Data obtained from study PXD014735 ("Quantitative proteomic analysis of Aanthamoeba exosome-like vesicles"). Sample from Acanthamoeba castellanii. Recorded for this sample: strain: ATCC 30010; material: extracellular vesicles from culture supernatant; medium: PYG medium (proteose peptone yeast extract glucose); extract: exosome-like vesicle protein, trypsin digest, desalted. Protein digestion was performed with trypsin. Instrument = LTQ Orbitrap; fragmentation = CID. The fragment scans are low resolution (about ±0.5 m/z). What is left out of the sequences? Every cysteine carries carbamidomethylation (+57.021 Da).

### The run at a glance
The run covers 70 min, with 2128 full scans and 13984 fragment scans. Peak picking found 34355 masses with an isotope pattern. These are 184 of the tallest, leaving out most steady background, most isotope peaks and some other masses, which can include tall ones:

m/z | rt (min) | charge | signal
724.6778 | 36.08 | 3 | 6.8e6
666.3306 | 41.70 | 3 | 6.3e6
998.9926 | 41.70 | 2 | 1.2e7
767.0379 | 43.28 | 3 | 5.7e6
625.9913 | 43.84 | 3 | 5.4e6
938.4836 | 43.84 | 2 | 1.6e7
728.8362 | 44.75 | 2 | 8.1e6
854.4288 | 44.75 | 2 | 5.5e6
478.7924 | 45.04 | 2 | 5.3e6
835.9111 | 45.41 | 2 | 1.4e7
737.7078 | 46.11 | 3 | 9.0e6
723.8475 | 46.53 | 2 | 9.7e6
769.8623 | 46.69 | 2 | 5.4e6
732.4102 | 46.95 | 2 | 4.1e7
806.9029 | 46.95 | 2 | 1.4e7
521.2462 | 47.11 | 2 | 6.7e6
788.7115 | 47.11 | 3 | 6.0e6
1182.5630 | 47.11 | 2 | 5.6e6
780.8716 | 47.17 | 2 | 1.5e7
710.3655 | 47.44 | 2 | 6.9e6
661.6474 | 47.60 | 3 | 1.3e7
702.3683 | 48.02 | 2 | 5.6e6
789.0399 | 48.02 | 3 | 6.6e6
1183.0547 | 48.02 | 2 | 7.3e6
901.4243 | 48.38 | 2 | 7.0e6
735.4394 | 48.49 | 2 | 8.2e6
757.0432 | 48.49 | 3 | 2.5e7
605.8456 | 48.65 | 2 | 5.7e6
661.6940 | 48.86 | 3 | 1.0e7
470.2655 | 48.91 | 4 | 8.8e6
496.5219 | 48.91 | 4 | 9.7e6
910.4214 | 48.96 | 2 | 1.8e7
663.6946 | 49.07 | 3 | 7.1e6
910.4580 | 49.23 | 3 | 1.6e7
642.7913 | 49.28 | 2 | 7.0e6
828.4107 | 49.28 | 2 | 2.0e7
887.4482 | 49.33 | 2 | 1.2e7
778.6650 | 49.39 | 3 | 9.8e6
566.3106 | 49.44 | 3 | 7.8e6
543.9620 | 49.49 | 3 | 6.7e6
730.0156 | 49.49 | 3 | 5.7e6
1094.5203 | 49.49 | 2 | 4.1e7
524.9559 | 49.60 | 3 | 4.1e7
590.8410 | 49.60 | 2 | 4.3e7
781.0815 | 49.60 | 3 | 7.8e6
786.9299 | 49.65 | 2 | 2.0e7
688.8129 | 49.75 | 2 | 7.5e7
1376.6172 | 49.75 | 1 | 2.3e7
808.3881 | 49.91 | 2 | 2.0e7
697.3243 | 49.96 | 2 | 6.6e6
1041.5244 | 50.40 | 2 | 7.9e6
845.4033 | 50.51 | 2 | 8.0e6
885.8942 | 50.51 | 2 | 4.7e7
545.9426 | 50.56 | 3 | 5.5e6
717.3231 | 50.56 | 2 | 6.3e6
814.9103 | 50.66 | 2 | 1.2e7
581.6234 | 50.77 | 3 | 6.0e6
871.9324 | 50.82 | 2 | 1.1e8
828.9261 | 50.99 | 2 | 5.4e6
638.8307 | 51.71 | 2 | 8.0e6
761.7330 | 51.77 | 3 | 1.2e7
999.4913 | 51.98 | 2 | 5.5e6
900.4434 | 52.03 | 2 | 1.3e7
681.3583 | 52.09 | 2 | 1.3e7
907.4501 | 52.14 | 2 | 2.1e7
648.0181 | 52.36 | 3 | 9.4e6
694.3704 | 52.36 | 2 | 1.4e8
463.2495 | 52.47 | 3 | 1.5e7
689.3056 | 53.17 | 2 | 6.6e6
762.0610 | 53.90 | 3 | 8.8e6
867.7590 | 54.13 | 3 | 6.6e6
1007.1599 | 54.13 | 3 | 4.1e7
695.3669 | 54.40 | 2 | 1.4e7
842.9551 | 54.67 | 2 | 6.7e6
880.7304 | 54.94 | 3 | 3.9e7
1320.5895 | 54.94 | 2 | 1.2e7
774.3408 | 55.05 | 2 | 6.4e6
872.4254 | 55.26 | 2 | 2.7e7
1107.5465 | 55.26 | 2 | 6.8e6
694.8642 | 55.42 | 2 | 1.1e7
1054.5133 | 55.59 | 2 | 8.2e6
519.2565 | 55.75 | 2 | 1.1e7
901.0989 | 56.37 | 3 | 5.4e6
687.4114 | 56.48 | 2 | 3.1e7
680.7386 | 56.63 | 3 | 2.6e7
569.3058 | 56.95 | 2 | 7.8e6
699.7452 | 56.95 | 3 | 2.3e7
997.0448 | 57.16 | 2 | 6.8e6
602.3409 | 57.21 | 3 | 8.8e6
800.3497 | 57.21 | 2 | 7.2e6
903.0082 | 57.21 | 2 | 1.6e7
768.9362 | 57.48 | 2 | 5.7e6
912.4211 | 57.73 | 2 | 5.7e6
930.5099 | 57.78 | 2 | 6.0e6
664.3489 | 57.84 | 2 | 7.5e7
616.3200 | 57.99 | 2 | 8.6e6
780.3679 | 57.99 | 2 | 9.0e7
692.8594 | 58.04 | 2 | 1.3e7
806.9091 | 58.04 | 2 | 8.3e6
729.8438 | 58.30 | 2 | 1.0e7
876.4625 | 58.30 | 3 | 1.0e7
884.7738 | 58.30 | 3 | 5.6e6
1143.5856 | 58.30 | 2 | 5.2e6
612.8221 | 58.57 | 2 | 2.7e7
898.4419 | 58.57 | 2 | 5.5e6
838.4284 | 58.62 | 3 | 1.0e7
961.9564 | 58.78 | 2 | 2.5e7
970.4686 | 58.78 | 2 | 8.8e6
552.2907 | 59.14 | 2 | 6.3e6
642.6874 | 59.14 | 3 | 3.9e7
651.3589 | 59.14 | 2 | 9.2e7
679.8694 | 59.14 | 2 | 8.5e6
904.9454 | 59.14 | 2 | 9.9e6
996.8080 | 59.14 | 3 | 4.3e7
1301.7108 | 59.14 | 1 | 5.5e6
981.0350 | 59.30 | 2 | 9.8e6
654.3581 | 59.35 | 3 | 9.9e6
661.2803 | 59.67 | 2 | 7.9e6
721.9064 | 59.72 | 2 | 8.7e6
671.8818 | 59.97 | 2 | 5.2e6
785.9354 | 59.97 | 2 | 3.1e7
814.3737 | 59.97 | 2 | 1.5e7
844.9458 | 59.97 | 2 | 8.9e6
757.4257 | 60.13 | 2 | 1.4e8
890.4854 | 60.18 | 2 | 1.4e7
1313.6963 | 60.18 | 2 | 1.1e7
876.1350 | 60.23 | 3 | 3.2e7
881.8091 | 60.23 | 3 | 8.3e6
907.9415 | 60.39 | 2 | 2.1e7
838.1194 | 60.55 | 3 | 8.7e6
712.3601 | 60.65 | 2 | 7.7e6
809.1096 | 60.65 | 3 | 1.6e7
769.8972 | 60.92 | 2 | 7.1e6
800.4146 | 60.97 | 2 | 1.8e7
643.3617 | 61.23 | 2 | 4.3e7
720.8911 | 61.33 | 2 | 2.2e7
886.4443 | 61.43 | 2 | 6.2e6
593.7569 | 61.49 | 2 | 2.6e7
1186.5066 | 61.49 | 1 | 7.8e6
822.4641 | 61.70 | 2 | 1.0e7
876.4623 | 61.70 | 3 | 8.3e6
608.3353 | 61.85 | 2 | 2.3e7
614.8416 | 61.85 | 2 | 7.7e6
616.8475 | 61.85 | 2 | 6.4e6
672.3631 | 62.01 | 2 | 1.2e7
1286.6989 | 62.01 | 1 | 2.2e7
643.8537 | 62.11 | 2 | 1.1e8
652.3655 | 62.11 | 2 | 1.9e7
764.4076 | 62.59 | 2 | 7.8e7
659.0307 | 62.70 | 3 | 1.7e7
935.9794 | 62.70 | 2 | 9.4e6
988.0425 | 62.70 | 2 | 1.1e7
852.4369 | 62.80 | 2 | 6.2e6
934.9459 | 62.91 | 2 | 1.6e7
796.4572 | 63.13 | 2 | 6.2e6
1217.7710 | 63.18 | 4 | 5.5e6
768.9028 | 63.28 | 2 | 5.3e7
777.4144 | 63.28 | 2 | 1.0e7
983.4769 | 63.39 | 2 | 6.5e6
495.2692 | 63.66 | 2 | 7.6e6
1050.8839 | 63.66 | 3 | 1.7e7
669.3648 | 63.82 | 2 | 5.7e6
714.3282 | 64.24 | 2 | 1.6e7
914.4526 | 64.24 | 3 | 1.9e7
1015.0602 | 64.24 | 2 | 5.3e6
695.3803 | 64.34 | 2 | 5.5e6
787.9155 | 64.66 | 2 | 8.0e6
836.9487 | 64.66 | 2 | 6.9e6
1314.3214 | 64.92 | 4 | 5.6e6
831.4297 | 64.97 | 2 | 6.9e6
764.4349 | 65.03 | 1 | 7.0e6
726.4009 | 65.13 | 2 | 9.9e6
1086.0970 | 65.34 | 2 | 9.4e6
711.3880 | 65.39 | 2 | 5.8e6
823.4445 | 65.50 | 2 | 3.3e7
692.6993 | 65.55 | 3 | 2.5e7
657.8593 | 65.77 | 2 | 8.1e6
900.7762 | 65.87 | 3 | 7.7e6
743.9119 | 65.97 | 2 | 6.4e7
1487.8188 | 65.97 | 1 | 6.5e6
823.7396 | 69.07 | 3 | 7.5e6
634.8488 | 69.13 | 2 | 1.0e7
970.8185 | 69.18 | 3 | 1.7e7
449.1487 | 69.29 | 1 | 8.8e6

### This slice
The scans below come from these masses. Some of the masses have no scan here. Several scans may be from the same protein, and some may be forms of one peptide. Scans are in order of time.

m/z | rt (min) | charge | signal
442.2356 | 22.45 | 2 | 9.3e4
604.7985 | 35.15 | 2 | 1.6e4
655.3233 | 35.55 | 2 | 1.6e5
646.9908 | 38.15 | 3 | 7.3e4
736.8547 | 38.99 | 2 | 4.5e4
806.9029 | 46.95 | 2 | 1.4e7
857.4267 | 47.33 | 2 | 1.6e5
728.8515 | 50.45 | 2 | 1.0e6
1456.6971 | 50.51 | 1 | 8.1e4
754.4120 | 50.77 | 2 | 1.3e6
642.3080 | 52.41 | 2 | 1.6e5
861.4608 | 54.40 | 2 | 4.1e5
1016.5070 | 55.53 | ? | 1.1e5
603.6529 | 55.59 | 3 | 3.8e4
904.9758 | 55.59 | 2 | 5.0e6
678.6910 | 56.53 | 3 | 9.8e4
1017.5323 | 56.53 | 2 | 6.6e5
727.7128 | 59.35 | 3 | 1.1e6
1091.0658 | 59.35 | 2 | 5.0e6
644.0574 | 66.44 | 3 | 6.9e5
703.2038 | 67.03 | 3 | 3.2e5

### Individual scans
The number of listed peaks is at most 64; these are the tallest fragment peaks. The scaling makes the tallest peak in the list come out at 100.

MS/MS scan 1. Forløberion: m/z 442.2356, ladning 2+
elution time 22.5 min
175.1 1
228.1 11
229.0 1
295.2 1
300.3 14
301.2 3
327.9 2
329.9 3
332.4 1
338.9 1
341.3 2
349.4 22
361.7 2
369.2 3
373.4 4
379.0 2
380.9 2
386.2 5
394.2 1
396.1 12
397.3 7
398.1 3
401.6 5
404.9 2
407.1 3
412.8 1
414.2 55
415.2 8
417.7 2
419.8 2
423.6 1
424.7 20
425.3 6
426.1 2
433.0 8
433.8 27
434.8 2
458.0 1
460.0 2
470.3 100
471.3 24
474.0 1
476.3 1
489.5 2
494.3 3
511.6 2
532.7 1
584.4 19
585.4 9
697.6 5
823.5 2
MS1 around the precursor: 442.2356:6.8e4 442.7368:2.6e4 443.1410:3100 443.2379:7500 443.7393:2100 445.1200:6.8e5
Best hit: ADLNPPTR (99%)
Assigned peaks:
  373.4 y3
  470.3 y4
  584.4 y5
  697.6 y6
  349.4 y6^2
  407.1 y7^2
  300.3 b3
  414.2 b4
  396.1 b4-H2O
  494.3 b5-NH3
  386.2 a4
  415.2 b4 13C
  471.3 y4 13C
  585.4 y5 13C

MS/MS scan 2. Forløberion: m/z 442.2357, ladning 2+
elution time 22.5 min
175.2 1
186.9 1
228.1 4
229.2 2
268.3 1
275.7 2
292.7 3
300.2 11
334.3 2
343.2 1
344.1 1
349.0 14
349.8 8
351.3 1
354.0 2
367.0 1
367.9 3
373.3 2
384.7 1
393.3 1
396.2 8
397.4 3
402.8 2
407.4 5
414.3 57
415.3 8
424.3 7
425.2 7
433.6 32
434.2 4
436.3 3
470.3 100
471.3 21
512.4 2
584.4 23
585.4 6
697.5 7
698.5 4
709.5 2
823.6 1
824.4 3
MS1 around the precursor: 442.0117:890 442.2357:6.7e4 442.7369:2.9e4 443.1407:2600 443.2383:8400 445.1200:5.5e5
Same precursor as scan 1 and at about the same time. The peaks in common include that scan's b3, b4, y3, y4, y5 and y6.
Best hit: ADLNPPTR (99%)
Assigned peaks:
  175.2 y1
  373.3 y3
  470.3 y4
  584.4 y5
  292.7 y5^2
  697.5 y6
  300.2 b3
  414.3 b4
  709.5 b7
  396.2 b4-H2O
  433.6 precursor-H2O^2
  415.3 b4 13C
  471.3 y4 13C
  585.4 y5 13C

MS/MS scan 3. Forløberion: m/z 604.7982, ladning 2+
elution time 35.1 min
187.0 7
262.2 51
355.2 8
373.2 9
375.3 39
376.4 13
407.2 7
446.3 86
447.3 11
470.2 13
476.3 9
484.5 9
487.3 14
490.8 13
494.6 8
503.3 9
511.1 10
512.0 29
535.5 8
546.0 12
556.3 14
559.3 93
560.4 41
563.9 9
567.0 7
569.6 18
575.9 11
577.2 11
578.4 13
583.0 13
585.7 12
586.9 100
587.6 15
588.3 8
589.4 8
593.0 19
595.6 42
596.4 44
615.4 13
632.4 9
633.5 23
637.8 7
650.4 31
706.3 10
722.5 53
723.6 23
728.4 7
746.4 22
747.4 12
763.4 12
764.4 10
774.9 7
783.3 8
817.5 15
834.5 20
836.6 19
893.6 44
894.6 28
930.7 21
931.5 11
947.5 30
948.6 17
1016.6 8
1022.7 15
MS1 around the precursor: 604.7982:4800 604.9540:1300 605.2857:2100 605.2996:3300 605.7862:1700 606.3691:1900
Best hit: ADEGNYLALSR (99%)
Assigned peaks:
  262.2 y2
  375.3 y3
  446.3 y4
  559.3 y5
  722.5 y6
  836.6 y7
  893.6 y8
  1022.7 y9
  512.0 y9^2
  569.6 y10^2
  187.0 b2
  373.2 b4
  487.3 b5
  650.4 b6
  763.4 b7
  834.5 b8
  947.5 b9
  355.2 b4-H2O
  470.2 b5-NH3
  746.4 b7-NH3
  817.5 b8-NH3
  1016.6 b10-H2O
  595.6 precursor-H2O^2
  376.4 y3 13C
  447.3 y4 13C
  560.4 y5 13C
  723.6 y6 13C
  747.4 b7-NH3 13C
  894.6 y8 13C
  948.6 b9 13C

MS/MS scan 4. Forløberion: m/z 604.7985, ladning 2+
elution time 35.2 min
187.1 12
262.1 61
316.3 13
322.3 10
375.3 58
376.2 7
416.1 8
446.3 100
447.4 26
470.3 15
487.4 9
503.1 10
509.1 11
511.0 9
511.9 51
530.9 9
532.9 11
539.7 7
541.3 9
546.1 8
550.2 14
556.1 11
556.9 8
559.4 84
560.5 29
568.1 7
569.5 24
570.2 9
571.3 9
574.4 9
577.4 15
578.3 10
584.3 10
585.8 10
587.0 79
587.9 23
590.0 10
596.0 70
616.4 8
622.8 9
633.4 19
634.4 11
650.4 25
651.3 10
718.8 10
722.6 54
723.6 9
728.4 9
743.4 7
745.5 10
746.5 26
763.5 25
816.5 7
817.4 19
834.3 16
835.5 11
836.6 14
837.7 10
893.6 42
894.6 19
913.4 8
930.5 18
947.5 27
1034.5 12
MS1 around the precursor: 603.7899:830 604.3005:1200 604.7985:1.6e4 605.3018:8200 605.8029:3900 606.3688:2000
The same precursor as scan 3 and at about the same time. The peaks in common include scan 3's y3, y4, y5, y6, y7, y8, y9^2 and y10^2.
Best hit: ADEGNYLALSR (99%)
Assigned peaks:
  262.1 y2
  375.3 y3
  446.3 y4
  559.4 y5
  722.6 y6
  836.6 y7
  893.6 y8
  511.9 y9^2
  569.5 y10^2
  187.1 b2
  316.3 b3
  487.4 b5
  650.4 b6
  763.5 b7
  834.3 b8
  947.5 b9
  1034.5 b10
  470.3 b5-NH3
  745.5 b7-H2O
  746.5 b7-NH3
  816.5 b8-H2O
  817.4 b8-NH3
  930.5 b9-NH3
  596.0 precursor-H2O^2
  376.2 y3 13C
  447.4 y4 13C
  560.5 y5 13C
  651.3 b6 13C
  723.6 y6 13C
  837.7 y7 13C
  894.6 y8 13C

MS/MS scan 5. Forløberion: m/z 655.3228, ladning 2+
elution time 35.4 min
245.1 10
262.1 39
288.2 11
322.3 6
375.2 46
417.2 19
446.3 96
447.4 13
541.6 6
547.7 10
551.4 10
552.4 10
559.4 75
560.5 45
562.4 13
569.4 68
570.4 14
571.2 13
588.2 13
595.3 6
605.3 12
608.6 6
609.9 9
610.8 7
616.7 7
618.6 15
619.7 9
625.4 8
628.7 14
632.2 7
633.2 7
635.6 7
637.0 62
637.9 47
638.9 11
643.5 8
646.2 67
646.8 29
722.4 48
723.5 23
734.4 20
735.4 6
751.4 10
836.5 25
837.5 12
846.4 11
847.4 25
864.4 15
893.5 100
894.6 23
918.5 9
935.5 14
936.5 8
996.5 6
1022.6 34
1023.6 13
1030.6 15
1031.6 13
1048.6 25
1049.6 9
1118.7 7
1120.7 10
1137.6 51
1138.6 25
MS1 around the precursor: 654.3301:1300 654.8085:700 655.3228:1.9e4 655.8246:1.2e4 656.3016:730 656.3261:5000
Compared with scan 4, the neutral mass is about 101.05 Da heavier. Shared peaks include that scan's y2, y3, y4, y5, y6, y7, y8 and y10^2. Shifted by that mass: that scan's b2 to 288.2 (b3 here), b3 to 417.2 (b4 here), b5 to 588.2 (b6 here), b6 to 751.4 (b7 here), b7 to 864.4 (b8 here).
Best hit: TADEGNYLALSR (99%)
Assigned peaks:
  262.1 y2
  375.2 y3
  446.3 y4
  559.4 y5
  722.4 y6
  836.5 y7
  893.5 y8
  1022.6 y9
  1137.6 y10
  569.4 y10^2
  288.2 b3
  417.2 b4
  588.2 b6
  751.4 b7
  864.4 b8
  935.5 b9
  1048.6 b10
  245.1 y2-NH3
  846.4 b8-H2O
  847.4 b8-NH3
  1118.7 b11-NH3
  646.2 precursor-H2O^2
  723.5 y6 13C
  837.5 y7 13C
  894.6 y8 13C
  936.5 b9 13C
  1023.6 y9 13C
  1049.6 b10 13C
  1138.6 y10 13C

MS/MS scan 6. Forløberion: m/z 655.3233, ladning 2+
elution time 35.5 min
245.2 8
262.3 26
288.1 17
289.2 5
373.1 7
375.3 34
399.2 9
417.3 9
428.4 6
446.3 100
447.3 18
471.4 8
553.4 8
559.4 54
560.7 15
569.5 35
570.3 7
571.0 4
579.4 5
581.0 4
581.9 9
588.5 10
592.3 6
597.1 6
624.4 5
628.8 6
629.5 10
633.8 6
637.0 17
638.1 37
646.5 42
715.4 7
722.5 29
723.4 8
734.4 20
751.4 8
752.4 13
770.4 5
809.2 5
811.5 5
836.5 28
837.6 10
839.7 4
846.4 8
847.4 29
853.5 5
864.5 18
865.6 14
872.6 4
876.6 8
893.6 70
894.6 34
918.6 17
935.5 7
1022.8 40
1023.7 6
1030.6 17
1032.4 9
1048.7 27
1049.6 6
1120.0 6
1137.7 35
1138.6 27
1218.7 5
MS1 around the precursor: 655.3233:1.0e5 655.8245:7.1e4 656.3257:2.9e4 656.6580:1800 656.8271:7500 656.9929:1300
The same precursor as scan 5 and at about the same time. Shared peaks include scan 5's y4, y5, y6, y7, y8, y9, y10 and y10^2.
Best hit: TADEGNYLALSR (99%)
Assigned peaks:
  262.3 y2
  375.3 y3
  446.3 y4
  559.4 y5
  722.5 y6
  836.5 y7
  893.6 y8
  1022.8 y9
  1137.7 y10
  569.5 y10^2
  288.1 b3
  417.3 b4
  751.4 b7
  864.5 b8
  935.5 b9
  1048.7 b10
  245.2 y2-NH3
  428.4 y4-H2O
  876.6 y8-NH3
  399.2 b4-H2O
  734.4 b7-NH3
  846.4 b8-H2O
  847.4 b8-NH3
  918.6 b9-NH3
  1030.6 b10-H2O
  646.5 precursor-H2O^2
  447.3 y4 13C
  723.4 y6 13C
  837.6 y7 13C
  894.6 y8 13C
  1023.7 y9 13C
  1049.6 b10 13C
  1138.6 y10 13C

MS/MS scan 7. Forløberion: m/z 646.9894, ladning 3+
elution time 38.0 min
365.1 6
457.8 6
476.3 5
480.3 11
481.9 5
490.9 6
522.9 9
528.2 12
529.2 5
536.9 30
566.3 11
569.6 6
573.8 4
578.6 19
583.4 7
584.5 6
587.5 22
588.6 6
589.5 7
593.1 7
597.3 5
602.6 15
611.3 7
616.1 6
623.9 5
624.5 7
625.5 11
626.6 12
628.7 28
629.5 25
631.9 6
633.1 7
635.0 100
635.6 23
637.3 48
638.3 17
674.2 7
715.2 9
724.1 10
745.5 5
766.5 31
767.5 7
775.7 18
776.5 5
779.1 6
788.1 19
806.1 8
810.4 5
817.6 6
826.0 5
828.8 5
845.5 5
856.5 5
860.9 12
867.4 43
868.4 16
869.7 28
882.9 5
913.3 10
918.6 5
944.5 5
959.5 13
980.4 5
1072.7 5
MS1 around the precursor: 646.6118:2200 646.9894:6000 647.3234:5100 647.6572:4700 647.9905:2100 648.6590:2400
Best hit: NSYKPPSANLTEADYIR (99%)
Assigned peaks:
  566.3 y4
  637.3 y5
  766.5 y6
  867.4 y7
  980.4 y8
  490.9 y8^2
  583.4 y10^2
  626.6 y11^2
  724.1 y13^2
  788.1 y14^2
  869.7 y15^2
  913.3 y16^2
  365.1 b3
  845.5 b8
  959.5 b9
  480.3 b9^2
  1072.7 b10
  536.9 b10^2
  587.5 b11^2
  476.3 b4-NH3
  578.6 b11-H2O^2
  638.3 y5 13C
  767.5 y6 13C
  868.4 y7 13C

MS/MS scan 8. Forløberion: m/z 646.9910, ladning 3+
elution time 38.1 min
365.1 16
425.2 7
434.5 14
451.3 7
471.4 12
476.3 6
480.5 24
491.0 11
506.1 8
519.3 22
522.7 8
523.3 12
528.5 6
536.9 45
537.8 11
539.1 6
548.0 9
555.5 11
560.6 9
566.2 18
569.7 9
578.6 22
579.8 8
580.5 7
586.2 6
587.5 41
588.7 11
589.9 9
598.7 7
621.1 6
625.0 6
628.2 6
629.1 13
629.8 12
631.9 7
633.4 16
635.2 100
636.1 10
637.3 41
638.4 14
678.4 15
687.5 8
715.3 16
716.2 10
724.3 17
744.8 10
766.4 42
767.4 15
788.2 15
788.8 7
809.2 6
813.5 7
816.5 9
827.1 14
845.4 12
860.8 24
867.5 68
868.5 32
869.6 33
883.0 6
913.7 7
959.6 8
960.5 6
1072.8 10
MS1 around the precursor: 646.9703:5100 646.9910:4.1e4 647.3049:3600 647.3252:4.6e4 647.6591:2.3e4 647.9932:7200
The same precursor as scan 7 and at about the same time. Recurring here: scan 7's b11^2, y4, y5, y6, y7, y8^2, y14^2 and y15^2.
Best hit: NSYKPPSANLTEADYIR (99%)
Assigned peaks:
  451.3 y3
  566.2 y4
  637.3 y5
  766.4 y6
  867.5 y7
  491.0 y8^2
  548.0 y9^2
  788.2 y14^2
  869.6 y15^2
  365.1 b3
  845.4 b8
  959.6 b9
  480.5 b9^2
  536.9 b10^2
  587.5 b11^2
  744.8 b14^2
  883.0 b16^2
  471.4 b9-H2O^2
  678.4 b13-H2O^2
  638.4 y5 13C
  767.4 y6 13C
  868.5 y7 13C
  960.5 b9 13C

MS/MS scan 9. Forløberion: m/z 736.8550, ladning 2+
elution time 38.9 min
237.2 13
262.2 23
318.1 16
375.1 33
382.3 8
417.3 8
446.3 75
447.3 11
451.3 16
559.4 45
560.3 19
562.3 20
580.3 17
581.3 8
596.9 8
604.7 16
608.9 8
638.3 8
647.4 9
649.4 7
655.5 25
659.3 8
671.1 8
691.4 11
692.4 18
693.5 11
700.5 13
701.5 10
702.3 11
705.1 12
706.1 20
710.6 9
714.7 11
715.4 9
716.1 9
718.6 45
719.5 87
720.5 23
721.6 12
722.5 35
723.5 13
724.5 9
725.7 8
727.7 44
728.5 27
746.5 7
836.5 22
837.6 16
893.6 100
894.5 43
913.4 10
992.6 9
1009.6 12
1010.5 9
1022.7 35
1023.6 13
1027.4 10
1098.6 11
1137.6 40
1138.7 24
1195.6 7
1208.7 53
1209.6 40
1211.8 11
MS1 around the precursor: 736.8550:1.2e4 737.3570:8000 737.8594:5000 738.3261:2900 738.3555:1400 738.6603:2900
Compared with scan 6, the neutral mass is about 163.06 Da heavier. Recurring here: that scan's y3, y4, y5, y6, y7, y8, y9 and y10. Moved by the same mass: scan 6's b3 to 451.3 (b4 here), b4 to 580.3 (b5 here), b8 to 1027.4 (b9 here), b9 to 1098.6 (b10 here), b10 to 1211.8 (b11 here).
Best hit: YTADEGNYLALSR (99%)
Assigned peaks:
  262.2 y2
  375.1 y3
  446.3 y4
  559.4 y5
  722.5 y6
  836.5 y7
  893.6 y8
  1022.7 y9
  1137.6 y10
  1208.7 y11
  655.5 y12^2
  451.3 b4
  580.3 b5
  1027.4 b9
  1098.6 b10
  1211.8 b11
  318.1 b3-H2O
  562.3 b5-H2O
  1009.6 b9-H2O
  237.2 a2
  727.7 precursor-H2O^2
  447.3 y4 13C
  560.3 y5 13C
  581.3 b5 13C
  723.5 y6 13C
  894.5 y8 13C
  1010.5 b9-H2O 13C
  1023.6 y9 13C
  1138.7 y10 13C
  1209.6 y11 13C

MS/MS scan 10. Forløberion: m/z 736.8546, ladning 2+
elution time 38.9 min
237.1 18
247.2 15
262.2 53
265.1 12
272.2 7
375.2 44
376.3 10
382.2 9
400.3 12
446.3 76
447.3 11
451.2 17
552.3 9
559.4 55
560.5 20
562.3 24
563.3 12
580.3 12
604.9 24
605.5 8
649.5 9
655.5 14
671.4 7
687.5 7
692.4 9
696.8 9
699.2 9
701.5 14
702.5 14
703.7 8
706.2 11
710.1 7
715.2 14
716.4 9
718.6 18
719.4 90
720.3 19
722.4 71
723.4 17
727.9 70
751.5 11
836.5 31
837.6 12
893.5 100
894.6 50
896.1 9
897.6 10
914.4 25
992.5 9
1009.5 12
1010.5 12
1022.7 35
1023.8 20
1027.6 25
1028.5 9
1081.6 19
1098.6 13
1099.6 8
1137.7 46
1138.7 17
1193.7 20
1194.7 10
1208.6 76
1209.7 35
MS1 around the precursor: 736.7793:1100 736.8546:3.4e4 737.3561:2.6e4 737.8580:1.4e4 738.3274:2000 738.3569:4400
Same precursor as scan 9 and at about the same time. The peaks in common include that scan's y5, y6, y7, y8, y9, y10, y11 and y12^2.
Best hit: YTADEGNYLALSR (99%)
Assigned peaks:
  262.2 y2
  375.2 y3
  446.3 y4
  559.4 y5
  722.4 y6
  836.5 y7
  893.5 y8
  1022.7 y9
  1137.7 y10
  1208.6 y11
  604.9 y11^2
  655.5 y12^2
  265.1 b2
  451.2 b4
  580.3 b5
  751.5 b7
  914.4 b8
  1027.6 b9
  1098.6 b10
  247.2 b2-H2O
  562.3 b5-H2O
  1009.5 b9-H2O
  1010.5 b9-NH3
  1081.6 b10-NH3
  237.1 a2
  552.3 a5
  727.9 precursor-H2O^2
  376.3 y3 13C
  447.3 y4 13C
  560.5 y5 13C
  723.4 y6 13C
  837.6 y7 13C
  894.6 y8 13C
  1023.8 y9 13C
  1028.5 b9 13C
  1099.6 b10 13C
  1138.7 y10 13C
  1209.7 y11 13C

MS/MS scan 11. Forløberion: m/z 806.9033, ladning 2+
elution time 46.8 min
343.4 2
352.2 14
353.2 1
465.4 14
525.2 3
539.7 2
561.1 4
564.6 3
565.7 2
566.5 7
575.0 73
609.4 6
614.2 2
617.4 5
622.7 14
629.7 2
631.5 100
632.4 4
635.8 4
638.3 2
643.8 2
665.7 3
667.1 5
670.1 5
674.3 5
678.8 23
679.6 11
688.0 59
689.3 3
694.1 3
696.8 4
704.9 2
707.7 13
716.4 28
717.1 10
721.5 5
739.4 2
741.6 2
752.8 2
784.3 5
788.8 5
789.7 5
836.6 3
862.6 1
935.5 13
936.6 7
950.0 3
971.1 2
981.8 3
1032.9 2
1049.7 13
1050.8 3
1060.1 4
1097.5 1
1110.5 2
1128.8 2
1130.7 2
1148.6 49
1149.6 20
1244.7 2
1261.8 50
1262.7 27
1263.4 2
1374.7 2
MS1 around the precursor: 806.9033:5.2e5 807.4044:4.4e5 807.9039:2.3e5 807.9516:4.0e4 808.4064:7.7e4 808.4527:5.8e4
Best hit: RGEYNTDVNVIIGY (99%)
Assigned peaks:
  352.2 y3
  465.4 y4
  564.6 y5
  343.4 b3
  721.5 b6
  836.6 b7
  935.5 b8
  1049.7 b9
  1148.6 b10
  575.0 b10^2
  1261.8 b11
  631.5 b11^2
  688.0 b12^2
  716.4 b13^2
  1130.7 b10-H2O
  1244.7 b11-NH3
  353.2 y3 13C
  936.6 b8 13C
  1050.8 b9 13C
  1149.6 b10 13C
  1262.7 b11 13C

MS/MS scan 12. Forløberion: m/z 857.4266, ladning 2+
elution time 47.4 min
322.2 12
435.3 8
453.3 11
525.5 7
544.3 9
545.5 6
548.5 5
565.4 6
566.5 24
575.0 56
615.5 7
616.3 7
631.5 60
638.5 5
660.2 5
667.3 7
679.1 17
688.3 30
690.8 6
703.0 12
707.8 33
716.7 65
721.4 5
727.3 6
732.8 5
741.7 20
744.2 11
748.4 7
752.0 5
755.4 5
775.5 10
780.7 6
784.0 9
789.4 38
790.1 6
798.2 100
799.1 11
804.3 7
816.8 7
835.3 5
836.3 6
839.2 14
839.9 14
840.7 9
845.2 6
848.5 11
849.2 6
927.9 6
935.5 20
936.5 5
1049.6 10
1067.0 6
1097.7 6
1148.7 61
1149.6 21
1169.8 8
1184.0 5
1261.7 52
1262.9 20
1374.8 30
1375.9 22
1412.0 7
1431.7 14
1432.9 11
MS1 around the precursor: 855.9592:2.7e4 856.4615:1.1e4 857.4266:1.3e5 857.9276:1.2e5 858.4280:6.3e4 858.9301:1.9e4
Against scan 11, the neutral mass is about 101.05 Da heavier. The peaks in common include that scan's b6, b8, b9, b10, b10^2, b11, b11^2 and b13^2. Shifted by that mass: scan 11's y3 to 453.3 (y4 here), y4 to 566.5 (y5 here).
Best hit: RGEYNTDVNVIIGYT (99%)
Assigned peaks:
  453.3 y4
  566.5 y5
  721.4 b6
  935.5 b8
  1049.6 b9
  1148.7 b10
  575.0 b10^2
  1261.7 b11
  631.5 b11^2
  1374.8 b12
  1431.7 b13
  716.7 b13^2
  798.2 b14^2
  322.2 y3-H2O
  435.3 y4-H2O
  548.5 y5-H2O
  848.5 precursor-H2O^2
  936.5 b8 13C
  1149.6 b10 13C
  1262.9 b11 13C
  1375.9 b12 13C
  1432.9 b13 13C

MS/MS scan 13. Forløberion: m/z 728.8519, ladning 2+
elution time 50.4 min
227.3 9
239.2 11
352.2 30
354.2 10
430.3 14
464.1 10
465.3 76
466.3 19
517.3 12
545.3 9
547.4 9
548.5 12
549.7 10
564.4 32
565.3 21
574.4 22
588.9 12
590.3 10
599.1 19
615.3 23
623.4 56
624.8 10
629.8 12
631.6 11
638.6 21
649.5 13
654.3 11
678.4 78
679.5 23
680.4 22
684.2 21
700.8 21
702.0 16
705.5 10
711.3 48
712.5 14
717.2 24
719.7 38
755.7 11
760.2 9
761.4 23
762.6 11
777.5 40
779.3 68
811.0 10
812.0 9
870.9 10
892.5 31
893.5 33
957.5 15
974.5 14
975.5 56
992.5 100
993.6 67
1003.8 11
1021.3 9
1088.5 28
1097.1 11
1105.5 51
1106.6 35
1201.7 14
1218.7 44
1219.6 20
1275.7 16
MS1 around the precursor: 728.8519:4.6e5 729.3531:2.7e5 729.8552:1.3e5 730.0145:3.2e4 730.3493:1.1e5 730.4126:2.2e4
Compared with scan 11, the neutral mass is about 156.10 Da lighter. Recurring here: scan 11's y3, y4 and y5. Shifted by that mass: scan 11's b6 to 565.3 (b5 here), b8 to 779.3 (b7 here), b9 to 893.5 (b8 here), b10 to 992.5 (b9 here), b11 to 1105.5 (b10 here).
Best hit: GEYNTDVNVIIGY (99%)
Assigned peaks:
  239.2 y2
  352.2 y3
  465.3 y4
  564.4 y5
  678.4 y6
  777.5 y7
  892.5 y8
  993.6 y9
  464.1 b4
  565.3 b5
  779.3 b7
  893.5 b8
  992.5 b9
  1105.5 b10
  1218.7 b11
  1275.7 b12
  761.4 b7-H2O
  974.5 b9-H2O
  975.5 b9-NH3
  1088.5 b10-NH3
  1201.7 b11-NH3
  547.4 y5-NH3 or b5-H2O
  719.7 precursor-H2O^2
  466.3 y4 13C
  679.5 y6 13C
  1106.6 b10 13C
  1219.6 b11 13C

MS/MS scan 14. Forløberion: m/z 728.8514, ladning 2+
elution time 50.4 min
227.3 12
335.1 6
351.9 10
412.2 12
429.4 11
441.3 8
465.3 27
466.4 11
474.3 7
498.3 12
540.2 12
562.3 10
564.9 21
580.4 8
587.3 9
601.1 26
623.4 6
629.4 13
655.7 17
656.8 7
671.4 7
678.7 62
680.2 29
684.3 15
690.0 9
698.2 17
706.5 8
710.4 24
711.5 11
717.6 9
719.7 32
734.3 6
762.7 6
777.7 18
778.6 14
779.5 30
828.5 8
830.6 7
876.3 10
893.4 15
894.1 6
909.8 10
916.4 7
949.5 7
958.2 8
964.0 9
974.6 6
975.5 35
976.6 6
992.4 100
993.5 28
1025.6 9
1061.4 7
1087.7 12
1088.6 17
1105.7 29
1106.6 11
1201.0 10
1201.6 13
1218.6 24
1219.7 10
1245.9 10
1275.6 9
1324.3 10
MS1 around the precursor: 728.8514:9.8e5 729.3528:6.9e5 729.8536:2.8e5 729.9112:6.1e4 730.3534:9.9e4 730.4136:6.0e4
The same precursor as scan 13 and at about the same time. Shared peaks include that scan's b8, b9, b10, b11, b12, y4, y6 and y7.
Best hit: GEYNTDVNVIIGY (99%)
Assigned peaks:
  465.3 y4
  678.7 y6
  777.7 y7
  680.2 b6
  779.5 b7
  893.4 b8
  992.4 b9
  1105.7 b10
  1218.6 b11
  1275.6 b12
  335.1 y3-NH3
  876.3 b8-NH3
  974.6 b9-H2O
  1087.7 b10-H2O
  1088.6 b10-NH3
  1201.6 b11-NH3
  975.5 b9-NH3 or y9-H2O
  719.7 precursor-H2O^2
  466.4 y4 13C
  1106.6 b10 13C
  1219.7 b11 13C

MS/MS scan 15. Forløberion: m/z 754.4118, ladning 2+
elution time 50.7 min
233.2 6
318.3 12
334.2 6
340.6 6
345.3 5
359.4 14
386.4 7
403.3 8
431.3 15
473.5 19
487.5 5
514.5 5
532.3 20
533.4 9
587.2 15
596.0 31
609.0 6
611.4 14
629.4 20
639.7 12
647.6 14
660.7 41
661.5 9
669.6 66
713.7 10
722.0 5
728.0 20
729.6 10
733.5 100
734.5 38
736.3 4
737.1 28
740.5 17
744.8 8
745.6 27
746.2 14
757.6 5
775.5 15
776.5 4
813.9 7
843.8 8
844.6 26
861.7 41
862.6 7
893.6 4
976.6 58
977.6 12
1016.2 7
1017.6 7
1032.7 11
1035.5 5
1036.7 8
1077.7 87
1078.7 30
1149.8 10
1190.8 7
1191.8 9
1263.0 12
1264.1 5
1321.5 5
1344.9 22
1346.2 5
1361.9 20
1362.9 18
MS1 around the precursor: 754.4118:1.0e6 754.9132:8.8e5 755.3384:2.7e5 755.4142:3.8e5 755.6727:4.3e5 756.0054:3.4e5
Best hit: GIFLTDQPYNLVK (99%)
Assigned peaks:
  359.4 y3
  473.5 y4
  733.5 y6
  861.7 y7
  976.6 y8
  1077.7 y9
  1190.8 y10
  596.0 y10^2
  669.6 y11^2
  318.3 b3
  431.3 b4
  532.3 b5
  647.6 b6
  775.5 b7
  1035.5 b9
  1149.8 b10
  1361.9 b12
  660.7 y11-H2O^2
  514.5 b5-H2O
  629.4 b6-H2O
  757.6 b7-H2O
  1017.6 b9-H2O
  1344.9 b12-NH3
  403.3 a4
  844.6 y7-NH3 or a8
  745.6 precursor-H2O^2
  533.4 b5 13C
  734.5 y6 13C
  776.5 b7 13C
  862.6 y7 13C
  977.6 y8 13C
  1078.7 y9 13C
  1362.9 b12 13C

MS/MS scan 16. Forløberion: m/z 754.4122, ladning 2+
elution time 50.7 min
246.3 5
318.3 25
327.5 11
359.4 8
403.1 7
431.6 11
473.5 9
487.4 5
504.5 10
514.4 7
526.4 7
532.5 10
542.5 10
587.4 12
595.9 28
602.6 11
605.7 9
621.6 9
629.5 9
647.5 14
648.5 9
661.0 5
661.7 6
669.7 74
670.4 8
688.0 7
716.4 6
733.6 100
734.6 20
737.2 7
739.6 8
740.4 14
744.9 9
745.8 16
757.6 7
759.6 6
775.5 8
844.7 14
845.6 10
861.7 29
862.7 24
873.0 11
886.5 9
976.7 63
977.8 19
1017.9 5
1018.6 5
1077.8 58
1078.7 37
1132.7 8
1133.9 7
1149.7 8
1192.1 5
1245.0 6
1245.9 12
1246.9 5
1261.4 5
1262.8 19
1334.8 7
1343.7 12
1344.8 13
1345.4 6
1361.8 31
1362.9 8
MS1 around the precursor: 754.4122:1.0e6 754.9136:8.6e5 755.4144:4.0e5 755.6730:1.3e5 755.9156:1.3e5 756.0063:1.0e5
Same precursor as scan 15 and at about the same time. Shared peaks include scan 15's y3, y4, y6, y7, y8, y9, y10^2 and y11^2.
Best hit: GIFLTDQPYNLVK (99%)
Assigned peaks:
  246.3 y2
  359.4 y3
  473.5 y4
  733.6 y6
  861.7 y7
  976.7 y8
  1077.8 y9
  595.9 y10^2
  669.7 y11^2
  318.3 b3
  532.5 b5
  647.5 b6
  775.5 b7
  1149.7 b10
  1262.8 b11
  1361.8 b12
  514.4 b5-H2O
  629.5 b6-H2O
  757.6 b7-H2O
  1018.6 b9-NH3
  1132.7 b10-NH3
  1245.9 b11-NH3
  1344.8 b12-NH3
  504.5 a5
  431.6 y7^2 or b4
  844.7 y7-NH3 or a8
  745.8 precursor-H2O^2
  734.6 y6 13C
  977.8 y8 13C
  1078.7 y9 13C
  1133.9 b10-NH3 13C
  1246.9 b11-NH3 13C
  1362.9 b12 13C

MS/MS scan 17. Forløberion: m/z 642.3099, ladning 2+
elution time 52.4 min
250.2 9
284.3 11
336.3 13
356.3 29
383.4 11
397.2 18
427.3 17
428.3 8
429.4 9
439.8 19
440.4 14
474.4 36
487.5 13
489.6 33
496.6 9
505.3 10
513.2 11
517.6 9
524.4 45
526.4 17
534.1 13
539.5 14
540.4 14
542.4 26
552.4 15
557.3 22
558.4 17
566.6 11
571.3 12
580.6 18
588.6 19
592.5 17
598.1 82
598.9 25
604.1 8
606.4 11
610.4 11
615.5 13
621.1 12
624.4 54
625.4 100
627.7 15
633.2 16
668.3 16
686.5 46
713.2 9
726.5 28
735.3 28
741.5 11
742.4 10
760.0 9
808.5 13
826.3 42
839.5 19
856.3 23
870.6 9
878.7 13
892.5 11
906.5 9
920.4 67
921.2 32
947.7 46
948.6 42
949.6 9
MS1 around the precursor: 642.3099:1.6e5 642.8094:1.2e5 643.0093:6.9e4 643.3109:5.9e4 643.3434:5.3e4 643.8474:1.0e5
Best hit: TVPFLQSNFCA (98%)
Assigned peaks:
  250.2 y2
  397.2 y3
  598.1 y5
  726.5 y6
  839.5 y7
  686.5 b6
  427.3 b4-H2O
  540.4 b5-H2O

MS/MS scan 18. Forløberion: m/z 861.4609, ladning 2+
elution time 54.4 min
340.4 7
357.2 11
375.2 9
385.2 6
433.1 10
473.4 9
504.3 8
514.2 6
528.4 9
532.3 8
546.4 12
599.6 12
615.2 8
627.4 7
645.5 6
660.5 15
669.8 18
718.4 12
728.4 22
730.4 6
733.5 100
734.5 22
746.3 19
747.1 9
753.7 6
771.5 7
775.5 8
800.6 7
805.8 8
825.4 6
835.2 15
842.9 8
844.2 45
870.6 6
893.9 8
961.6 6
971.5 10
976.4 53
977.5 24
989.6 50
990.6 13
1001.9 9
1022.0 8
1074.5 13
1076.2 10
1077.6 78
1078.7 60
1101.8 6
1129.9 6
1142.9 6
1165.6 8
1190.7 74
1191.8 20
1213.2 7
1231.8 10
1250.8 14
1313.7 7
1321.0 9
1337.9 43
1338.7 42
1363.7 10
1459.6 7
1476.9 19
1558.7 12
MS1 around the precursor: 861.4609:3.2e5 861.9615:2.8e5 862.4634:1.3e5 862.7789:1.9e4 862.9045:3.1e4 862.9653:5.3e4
Relative to scan 16, the neutral mass is about 214.10 Da heavier. Recurring here: that scan's y4, y6, y8, y9 and y11^2. Shifted by that mass: that scan's b3 to 532.3 (b5 here), b5 to 746.3 (b7 here), b7 to 989.6 (b9 here), b10 to 1363.7 (b12 here), b11 to 1476.9 (b13 here).
Best hit: VDGIFLTDQPYNLVK (99%)
Assigned peaks:
  473.4 y4
  733.5 y6
  976.4 y8
  1077.6 y9
  1190.7 y10
  1337.9 y11
  669.8 y11^2
  385.2 b4
  532.3 b5
  645.5 b6
  746.3 b7
  989.6 b9
  1363.7 b12
  1476.9 b13
  660.5 y11-H2O^2
  514.2 b5-H2O
  627.4 b6-H2O
  728.4 b7-H2O
  971.5 b9-H2O
  1231.8 b11-H2O
  1459.6 b13-NH3
  1558.7 b14-NH3
  357.2 a4
  504.3 a5
  961.6 a9
  734.5 y6 13C
  977.5 y8 13C
  990.6 b9 13C
  1078.7 y9 13C
  1191.8 y10 13C
  1338.7 y11 13C

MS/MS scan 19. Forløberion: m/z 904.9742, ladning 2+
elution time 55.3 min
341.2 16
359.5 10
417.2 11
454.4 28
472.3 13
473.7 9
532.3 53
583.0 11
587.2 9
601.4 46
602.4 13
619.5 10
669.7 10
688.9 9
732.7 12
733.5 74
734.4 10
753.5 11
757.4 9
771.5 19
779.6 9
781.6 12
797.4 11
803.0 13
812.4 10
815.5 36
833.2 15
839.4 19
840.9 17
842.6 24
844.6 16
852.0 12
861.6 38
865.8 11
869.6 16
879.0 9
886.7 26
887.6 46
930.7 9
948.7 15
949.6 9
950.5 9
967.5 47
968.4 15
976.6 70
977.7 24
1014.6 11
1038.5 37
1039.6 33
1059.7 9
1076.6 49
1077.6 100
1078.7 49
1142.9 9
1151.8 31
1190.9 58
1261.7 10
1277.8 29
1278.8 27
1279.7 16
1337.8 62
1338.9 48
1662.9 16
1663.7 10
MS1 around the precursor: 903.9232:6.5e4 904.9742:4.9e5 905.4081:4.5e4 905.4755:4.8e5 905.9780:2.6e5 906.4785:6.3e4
Compared with scan 18, this peptide measures about 87.03 Da heavier. The peaks in common include that scan's y6, y8, y9, y10, y11 and y11^2. Shifted by that mass: scan 18's b4 to 472.3 (b5 here), b9 to 1076.6 (b10 here).
Best hit: SVDGIFLTDQPYNLVK (99%)
Assigned peaks:
  359.5 y3
  733.5 y6
  861.6 y7
  976.6 y8
  1077.6 y9
  1190.9 y10
  1337.8 y11
  669.7 y11^2
  472.3 b5
  1076.6 b10
  1662.9 b15
  341.2 b4-H2O
  454.4 b5-H2O
  601.4 b6-H2O
  815.5 b8-H2O
  619.5 b6 or y5-NH3
  1059.7 b10-NH3 or y9-H2O
  602.4 b6-H2O 13C
  734.4 y6 13C
  977.7 y8 13C
  1078.7 y9 13C
  1338.9 y11 13C
  1663.7 b15 13C

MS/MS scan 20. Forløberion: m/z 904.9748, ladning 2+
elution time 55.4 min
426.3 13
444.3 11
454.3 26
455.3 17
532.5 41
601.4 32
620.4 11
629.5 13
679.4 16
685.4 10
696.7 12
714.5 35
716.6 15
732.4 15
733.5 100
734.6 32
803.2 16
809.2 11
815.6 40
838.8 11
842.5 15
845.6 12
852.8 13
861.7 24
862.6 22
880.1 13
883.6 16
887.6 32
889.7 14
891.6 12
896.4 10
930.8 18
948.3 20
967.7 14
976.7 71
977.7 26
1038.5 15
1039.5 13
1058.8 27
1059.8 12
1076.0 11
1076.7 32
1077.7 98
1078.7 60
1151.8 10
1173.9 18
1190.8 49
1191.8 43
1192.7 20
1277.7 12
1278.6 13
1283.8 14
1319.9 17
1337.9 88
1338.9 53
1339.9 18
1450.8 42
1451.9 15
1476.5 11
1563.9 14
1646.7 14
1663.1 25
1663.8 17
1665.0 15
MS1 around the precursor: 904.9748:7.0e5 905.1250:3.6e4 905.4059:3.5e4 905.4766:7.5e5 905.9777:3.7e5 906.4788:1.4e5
The same precursor as scan 19 and at about the same time. Shared peaks include that scan's b10, b15, y6, y7, y8, y9, y10 and y11.
Best hit: SVDGIFLTDQPYNLVK (99%)
Assigned peaks:
  733.5 y6
  861.7 y7
  976.7 y8
  1077.7 y9
  1190.8 y10
  1337.9 y11
  732.4 b7
  1076.7 b10
  1563.9 b14
  1663.1 b15
  716.6 y6-NH3
  454.3 b5-H2O
  601.4 b6-H2O
  714.5 b7-H2O
  815.6 b8-H2O
  1058.8 b10-H2O
  444.3 a5
  1319.9 y11-H2O or b12-NH3
  1450.8 b13 or y12
  896.4 precursor-H2O^2
  734.6 y6 13C
  977.7 y8 13C
  1059.8 b10-H2O 13C
  1078.7 y9 13C
  1191.8 y10 13C
  1338.9 y11 13C

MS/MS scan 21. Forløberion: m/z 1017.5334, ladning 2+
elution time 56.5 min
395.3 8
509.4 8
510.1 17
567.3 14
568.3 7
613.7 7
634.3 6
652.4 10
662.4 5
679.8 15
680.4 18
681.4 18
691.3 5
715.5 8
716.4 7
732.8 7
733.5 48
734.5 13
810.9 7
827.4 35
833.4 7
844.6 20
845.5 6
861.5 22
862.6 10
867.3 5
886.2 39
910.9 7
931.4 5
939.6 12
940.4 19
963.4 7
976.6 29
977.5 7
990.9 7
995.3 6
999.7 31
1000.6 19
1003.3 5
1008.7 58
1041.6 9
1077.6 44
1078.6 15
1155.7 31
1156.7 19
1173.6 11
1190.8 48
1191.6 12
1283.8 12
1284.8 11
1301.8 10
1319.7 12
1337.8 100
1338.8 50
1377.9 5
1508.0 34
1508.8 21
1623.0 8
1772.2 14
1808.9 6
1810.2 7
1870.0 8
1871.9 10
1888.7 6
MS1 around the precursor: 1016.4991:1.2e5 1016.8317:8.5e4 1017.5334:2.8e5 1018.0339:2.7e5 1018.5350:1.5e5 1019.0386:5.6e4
Relative to scan 20, this peptide measures about 225.12 Da heavier. The peaks in common include scan 20's y6, y7, y8, y9, y10 and y11. Shifted by that mass: that scan's b10 to 1301.8 (b12 here).
Best hit: QPSVDGIFLTDQPYNLVK (99%)
Assigned peaks:
  733.5 y6
  861.5 y7
  976.6 y8
  1077.6 y9
  1190.8 y10
  1337.8 y11
  1508.0 y13
  1623.0 y14
  1808.9 y16
  1173.6 b11
  1301.8 b12
  715.5 y6-H2O
  1319.7 y11-H2O
  395.3 b4-NH3
  509.4 b5-H2O
  567.3 b6-NH3
  680.4 b7-NH3
  827.4 b8-NH3
  939.6 b9-H2O
  1041.6 b10-NH3
  1155.7 b11-H2O
  1283.8 b12-H2O
  1870.0 b17-H2O
  844.6 b8 or y7-NH3
  1008.7 precursor-H2O^2
  568.3 b6-NH3 13C
  734.5 y6 13C
  862.6 y7 13C
  977.5 y8 13C
  1078.6 y9 13C
  1156.7 b11-H2O 13C
  1191.6 y10 13C
  1284.8 b12-H2O 13C
  1338.8 y11 13C
  1508.8 y13 13C

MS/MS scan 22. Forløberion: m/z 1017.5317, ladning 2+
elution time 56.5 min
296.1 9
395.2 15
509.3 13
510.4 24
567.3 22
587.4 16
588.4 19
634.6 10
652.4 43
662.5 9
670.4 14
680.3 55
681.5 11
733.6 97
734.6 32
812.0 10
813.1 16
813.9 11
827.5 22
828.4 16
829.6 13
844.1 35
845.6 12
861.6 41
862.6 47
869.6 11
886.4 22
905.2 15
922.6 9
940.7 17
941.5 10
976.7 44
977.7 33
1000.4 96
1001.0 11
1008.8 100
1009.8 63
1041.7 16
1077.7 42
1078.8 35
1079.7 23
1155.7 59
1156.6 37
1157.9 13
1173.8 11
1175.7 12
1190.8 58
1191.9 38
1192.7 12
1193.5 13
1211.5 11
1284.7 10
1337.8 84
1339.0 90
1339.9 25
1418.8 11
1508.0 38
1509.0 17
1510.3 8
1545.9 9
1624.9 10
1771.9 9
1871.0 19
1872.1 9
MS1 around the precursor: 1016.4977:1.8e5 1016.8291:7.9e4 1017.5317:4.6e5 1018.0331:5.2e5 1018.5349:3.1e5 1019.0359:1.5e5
Same precursor as scan 21 and at about the same time. Shared peaks include that scan's b11, y6, y7, y8, y9, y10, y11 and y13.
Best hit: QPSVDGIFLTDQPYNLVK (99%)
Assigned peaks:
  733.6 y6
  861.6 y7
  976.7 y8
  1077.7 y9
  1190.8 y10
  1337.8 y11
  1508.0 y13
  812.0 y14^2
  905.2 y16^2
  1173.8 b11
  296.1 b3-NH3
  395.2 b4-NH3
  509.3 b5-H2O
  510.4 b5-NH3
  567.3 b6-NH3
  827.5 b8-NH3
  940.7 b9-NH3
  1041.7 b10-NH3
  1155.7 b11-H2O
  1284.7 b12-NH3
  1771.9 b16-NH3
  1871.0 b17-NH3
  1008.8 precursor-H2O^2
  734.6 y6 13C
  941.5 b9-NH3 13C
  977.7 y8 13C
  1078.8 y9 13C
  1156.6 b11-H2O 13C
  1191.9 y10 13C
  1509.0 y13 13C
  1872.1 b17-NH3 13C

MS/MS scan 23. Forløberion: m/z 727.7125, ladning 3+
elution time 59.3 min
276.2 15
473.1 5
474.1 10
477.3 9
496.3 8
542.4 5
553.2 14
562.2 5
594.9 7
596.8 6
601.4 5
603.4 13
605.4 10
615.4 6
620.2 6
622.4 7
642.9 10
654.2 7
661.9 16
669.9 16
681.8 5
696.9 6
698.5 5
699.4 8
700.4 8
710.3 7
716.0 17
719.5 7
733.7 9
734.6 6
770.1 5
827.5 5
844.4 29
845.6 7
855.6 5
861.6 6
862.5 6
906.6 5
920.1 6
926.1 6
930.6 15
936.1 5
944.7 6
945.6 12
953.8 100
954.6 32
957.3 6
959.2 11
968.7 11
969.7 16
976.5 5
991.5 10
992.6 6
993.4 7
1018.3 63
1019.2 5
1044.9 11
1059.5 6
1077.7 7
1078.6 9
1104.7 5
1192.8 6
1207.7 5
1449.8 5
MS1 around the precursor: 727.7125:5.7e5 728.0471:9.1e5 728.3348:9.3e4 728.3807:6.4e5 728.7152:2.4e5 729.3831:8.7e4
Relative to scan 21, this peptide measures about 147.06 Da heavier. Recurring here: scan 21's y6, y8 and y9.
Best hit: FQPSVDGIFLTDQPYNLVK (90%)
Assigned peaks:
  473.1 y4
  733.7 y6
  976.5 y8
  1077.7 y9
  953.8 y17^2
  276.2 b2
  844.4 b8
  991.5 b9
  496.3 b9^2
  1104.7 b10
  553.2 b10^2
  603.4 b11^2
  968.7 b17^2
  1018.3 b18^2
  1059.5 y9-H2O
  827.5 b8-NH3
  716.0 b13-H2O^2
  845.6 b8 13C
  992.6 b9 13C

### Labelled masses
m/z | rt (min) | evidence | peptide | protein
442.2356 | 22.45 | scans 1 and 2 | ADLNPPTR | Carboxylic ester hydrolase (L8H9L6)
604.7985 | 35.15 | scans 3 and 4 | ADEGNYLALSR | Carboxylic ester hydrolase (L8H9L6)
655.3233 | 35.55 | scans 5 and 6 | TADEGNYLALSR | Carboxylic ester hydrolase (L8H9L6)
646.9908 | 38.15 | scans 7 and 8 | NSYKPPSANLTEADYIR | Carboxylic ester hydrolase (L8H9L6)
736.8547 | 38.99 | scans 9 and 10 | YTADEGNYLALSR | Carboxylic ester hydrolase (L8H9L6)
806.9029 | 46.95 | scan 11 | RGEYNTDVNVIIGY | Carboxylic ester hydrolase (L8H9L6)
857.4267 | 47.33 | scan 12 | RGEYNTDVNVIIGYT | Carboxylic ester hydrolase (L8H9L6)
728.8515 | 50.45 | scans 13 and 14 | GEYNTDVNVIIGY | Carboxylic ester hydrolase (L8H9L6)
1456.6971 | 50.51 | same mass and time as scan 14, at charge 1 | GEYNTDVNVIIGY | Carboxylic ester hydrolase (L8H9L6)
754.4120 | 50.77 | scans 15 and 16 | GIFLTDQPYNLVK | Carboxylic ester hydrolase (L8H9L6)
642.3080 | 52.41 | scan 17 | TVPFLQSNFCA | Carboxylic ester hydrolase (L8H9L6)
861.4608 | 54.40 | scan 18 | VDGIFLTDQPYNLVK | Carboxylic ester hydrolase (L8H9L6)
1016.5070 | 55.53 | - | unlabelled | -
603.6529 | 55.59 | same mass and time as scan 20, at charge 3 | SVDGIFLTDQPYNLVK | Carboxylic ester hydrolase (L8H9L6)
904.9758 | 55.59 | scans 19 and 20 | SVDGIFLTDQPYNLVK | Carboxylic ester hydrolase (L8H9L6)
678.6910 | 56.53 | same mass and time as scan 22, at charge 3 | QPSVDGIFLTDQPYNLVK | Carboxylic ester hydrolase (L8H9L6)
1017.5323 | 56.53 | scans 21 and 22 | QPSVDGIFLTDQPYNLVK | Carboxylic ester hydrolase (L8H9L6)
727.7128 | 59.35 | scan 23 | FQPSVDGIFLTDQPYNLVK | Carboxylic ester hydrolase (L8H9L6)
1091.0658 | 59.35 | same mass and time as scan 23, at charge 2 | FQPSVDGIFLTDQPYNLVK | Carboxylic ester hydrolase (L8H9L6)
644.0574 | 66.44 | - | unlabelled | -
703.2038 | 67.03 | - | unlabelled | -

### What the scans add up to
- Scans 1, 2, 3, 4, 5, 6, 7, 8, 9, 10, 11, 12, 13, 14, 15, 16, 17, 18, 19, 20, 21, 22 and 23: 14 peptides of Carboxylic ester hydrolase (ACA1_183640, L8H9L6). These scans cover residues 292-353 and 493-511 of its 525 residues.